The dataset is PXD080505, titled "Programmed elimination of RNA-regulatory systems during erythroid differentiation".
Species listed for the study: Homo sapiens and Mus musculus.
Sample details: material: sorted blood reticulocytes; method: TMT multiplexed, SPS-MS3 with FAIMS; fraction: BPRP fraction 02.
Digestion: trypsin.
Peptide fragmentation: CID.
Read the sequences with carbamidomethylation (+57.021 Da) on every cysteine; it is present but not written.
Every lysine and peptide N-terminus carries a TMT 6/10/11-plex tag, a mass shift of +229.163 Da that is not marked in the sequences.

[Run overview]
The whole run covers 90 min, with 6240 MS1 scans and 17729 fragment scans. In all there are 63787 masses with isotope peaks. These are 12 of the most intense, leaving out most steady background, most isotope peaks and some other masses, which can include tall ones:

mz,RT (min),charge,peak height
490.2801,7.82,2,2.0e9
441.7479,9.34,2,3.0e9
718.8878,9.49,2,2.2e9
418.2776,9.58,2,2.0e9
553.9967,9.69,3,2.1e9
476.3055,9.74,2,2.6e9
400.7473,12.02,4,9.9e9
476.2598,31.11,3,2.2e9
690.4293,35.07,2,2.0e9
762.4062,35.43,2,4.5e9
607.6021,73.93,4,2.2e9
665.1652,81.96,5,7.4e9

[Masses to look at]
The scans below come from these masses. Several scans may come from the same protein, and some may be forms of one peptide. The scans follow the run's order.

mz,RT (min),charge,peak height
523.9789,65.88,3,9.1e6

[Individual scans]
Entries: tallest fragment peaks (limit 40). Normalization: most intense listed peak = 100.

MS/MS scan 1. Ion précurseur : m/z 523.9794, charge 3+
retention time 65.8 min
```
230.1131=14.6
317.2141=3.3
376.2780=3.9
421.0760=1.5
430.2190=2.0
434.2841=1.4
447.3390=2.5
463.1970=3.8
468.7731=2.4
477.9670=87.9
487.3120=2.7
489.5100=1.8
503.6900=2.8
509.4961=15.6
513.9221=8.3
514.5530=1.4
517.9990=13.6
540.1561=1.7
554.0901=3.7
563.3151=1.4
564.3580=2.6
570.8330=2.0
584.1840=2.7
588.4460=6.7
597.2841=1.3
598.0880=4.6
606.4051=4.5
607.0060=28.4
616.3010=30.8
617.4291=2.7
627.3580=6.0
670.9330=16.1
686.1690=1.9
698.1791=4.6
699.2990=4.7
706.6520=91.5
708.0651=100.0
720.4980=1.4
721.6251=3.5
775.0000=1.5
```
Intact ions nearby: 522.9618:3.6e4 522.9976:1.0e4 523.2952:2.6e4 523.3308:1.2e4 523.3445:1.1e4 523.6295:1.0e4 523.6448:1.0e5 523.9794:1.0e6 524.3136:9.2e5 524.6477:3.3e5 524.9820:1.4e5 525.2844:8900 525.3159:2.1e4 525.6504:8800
Fragment ions:
376.2780: y1 +K
564.3580: y3 +TS
570.8330: y9++
627.3580: y10++ +L
317.2141: b1 +S
487.3120: b3 +LG
Candidate: SLGEIAALTSK with a sodium ion in place of a proton (+21.982 Da); the site is not settled
Match confidence: possible
From: Vinculin (Vcl, Q64727), if the peptide is right

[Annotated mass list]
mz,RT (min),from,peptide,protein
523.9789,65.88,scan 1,"SLGEIAALTSK and a sodium ion in place of a proton (+21.982 Da), position not fixed by the fragments (only a guess)","Vcl, if the peptide is right"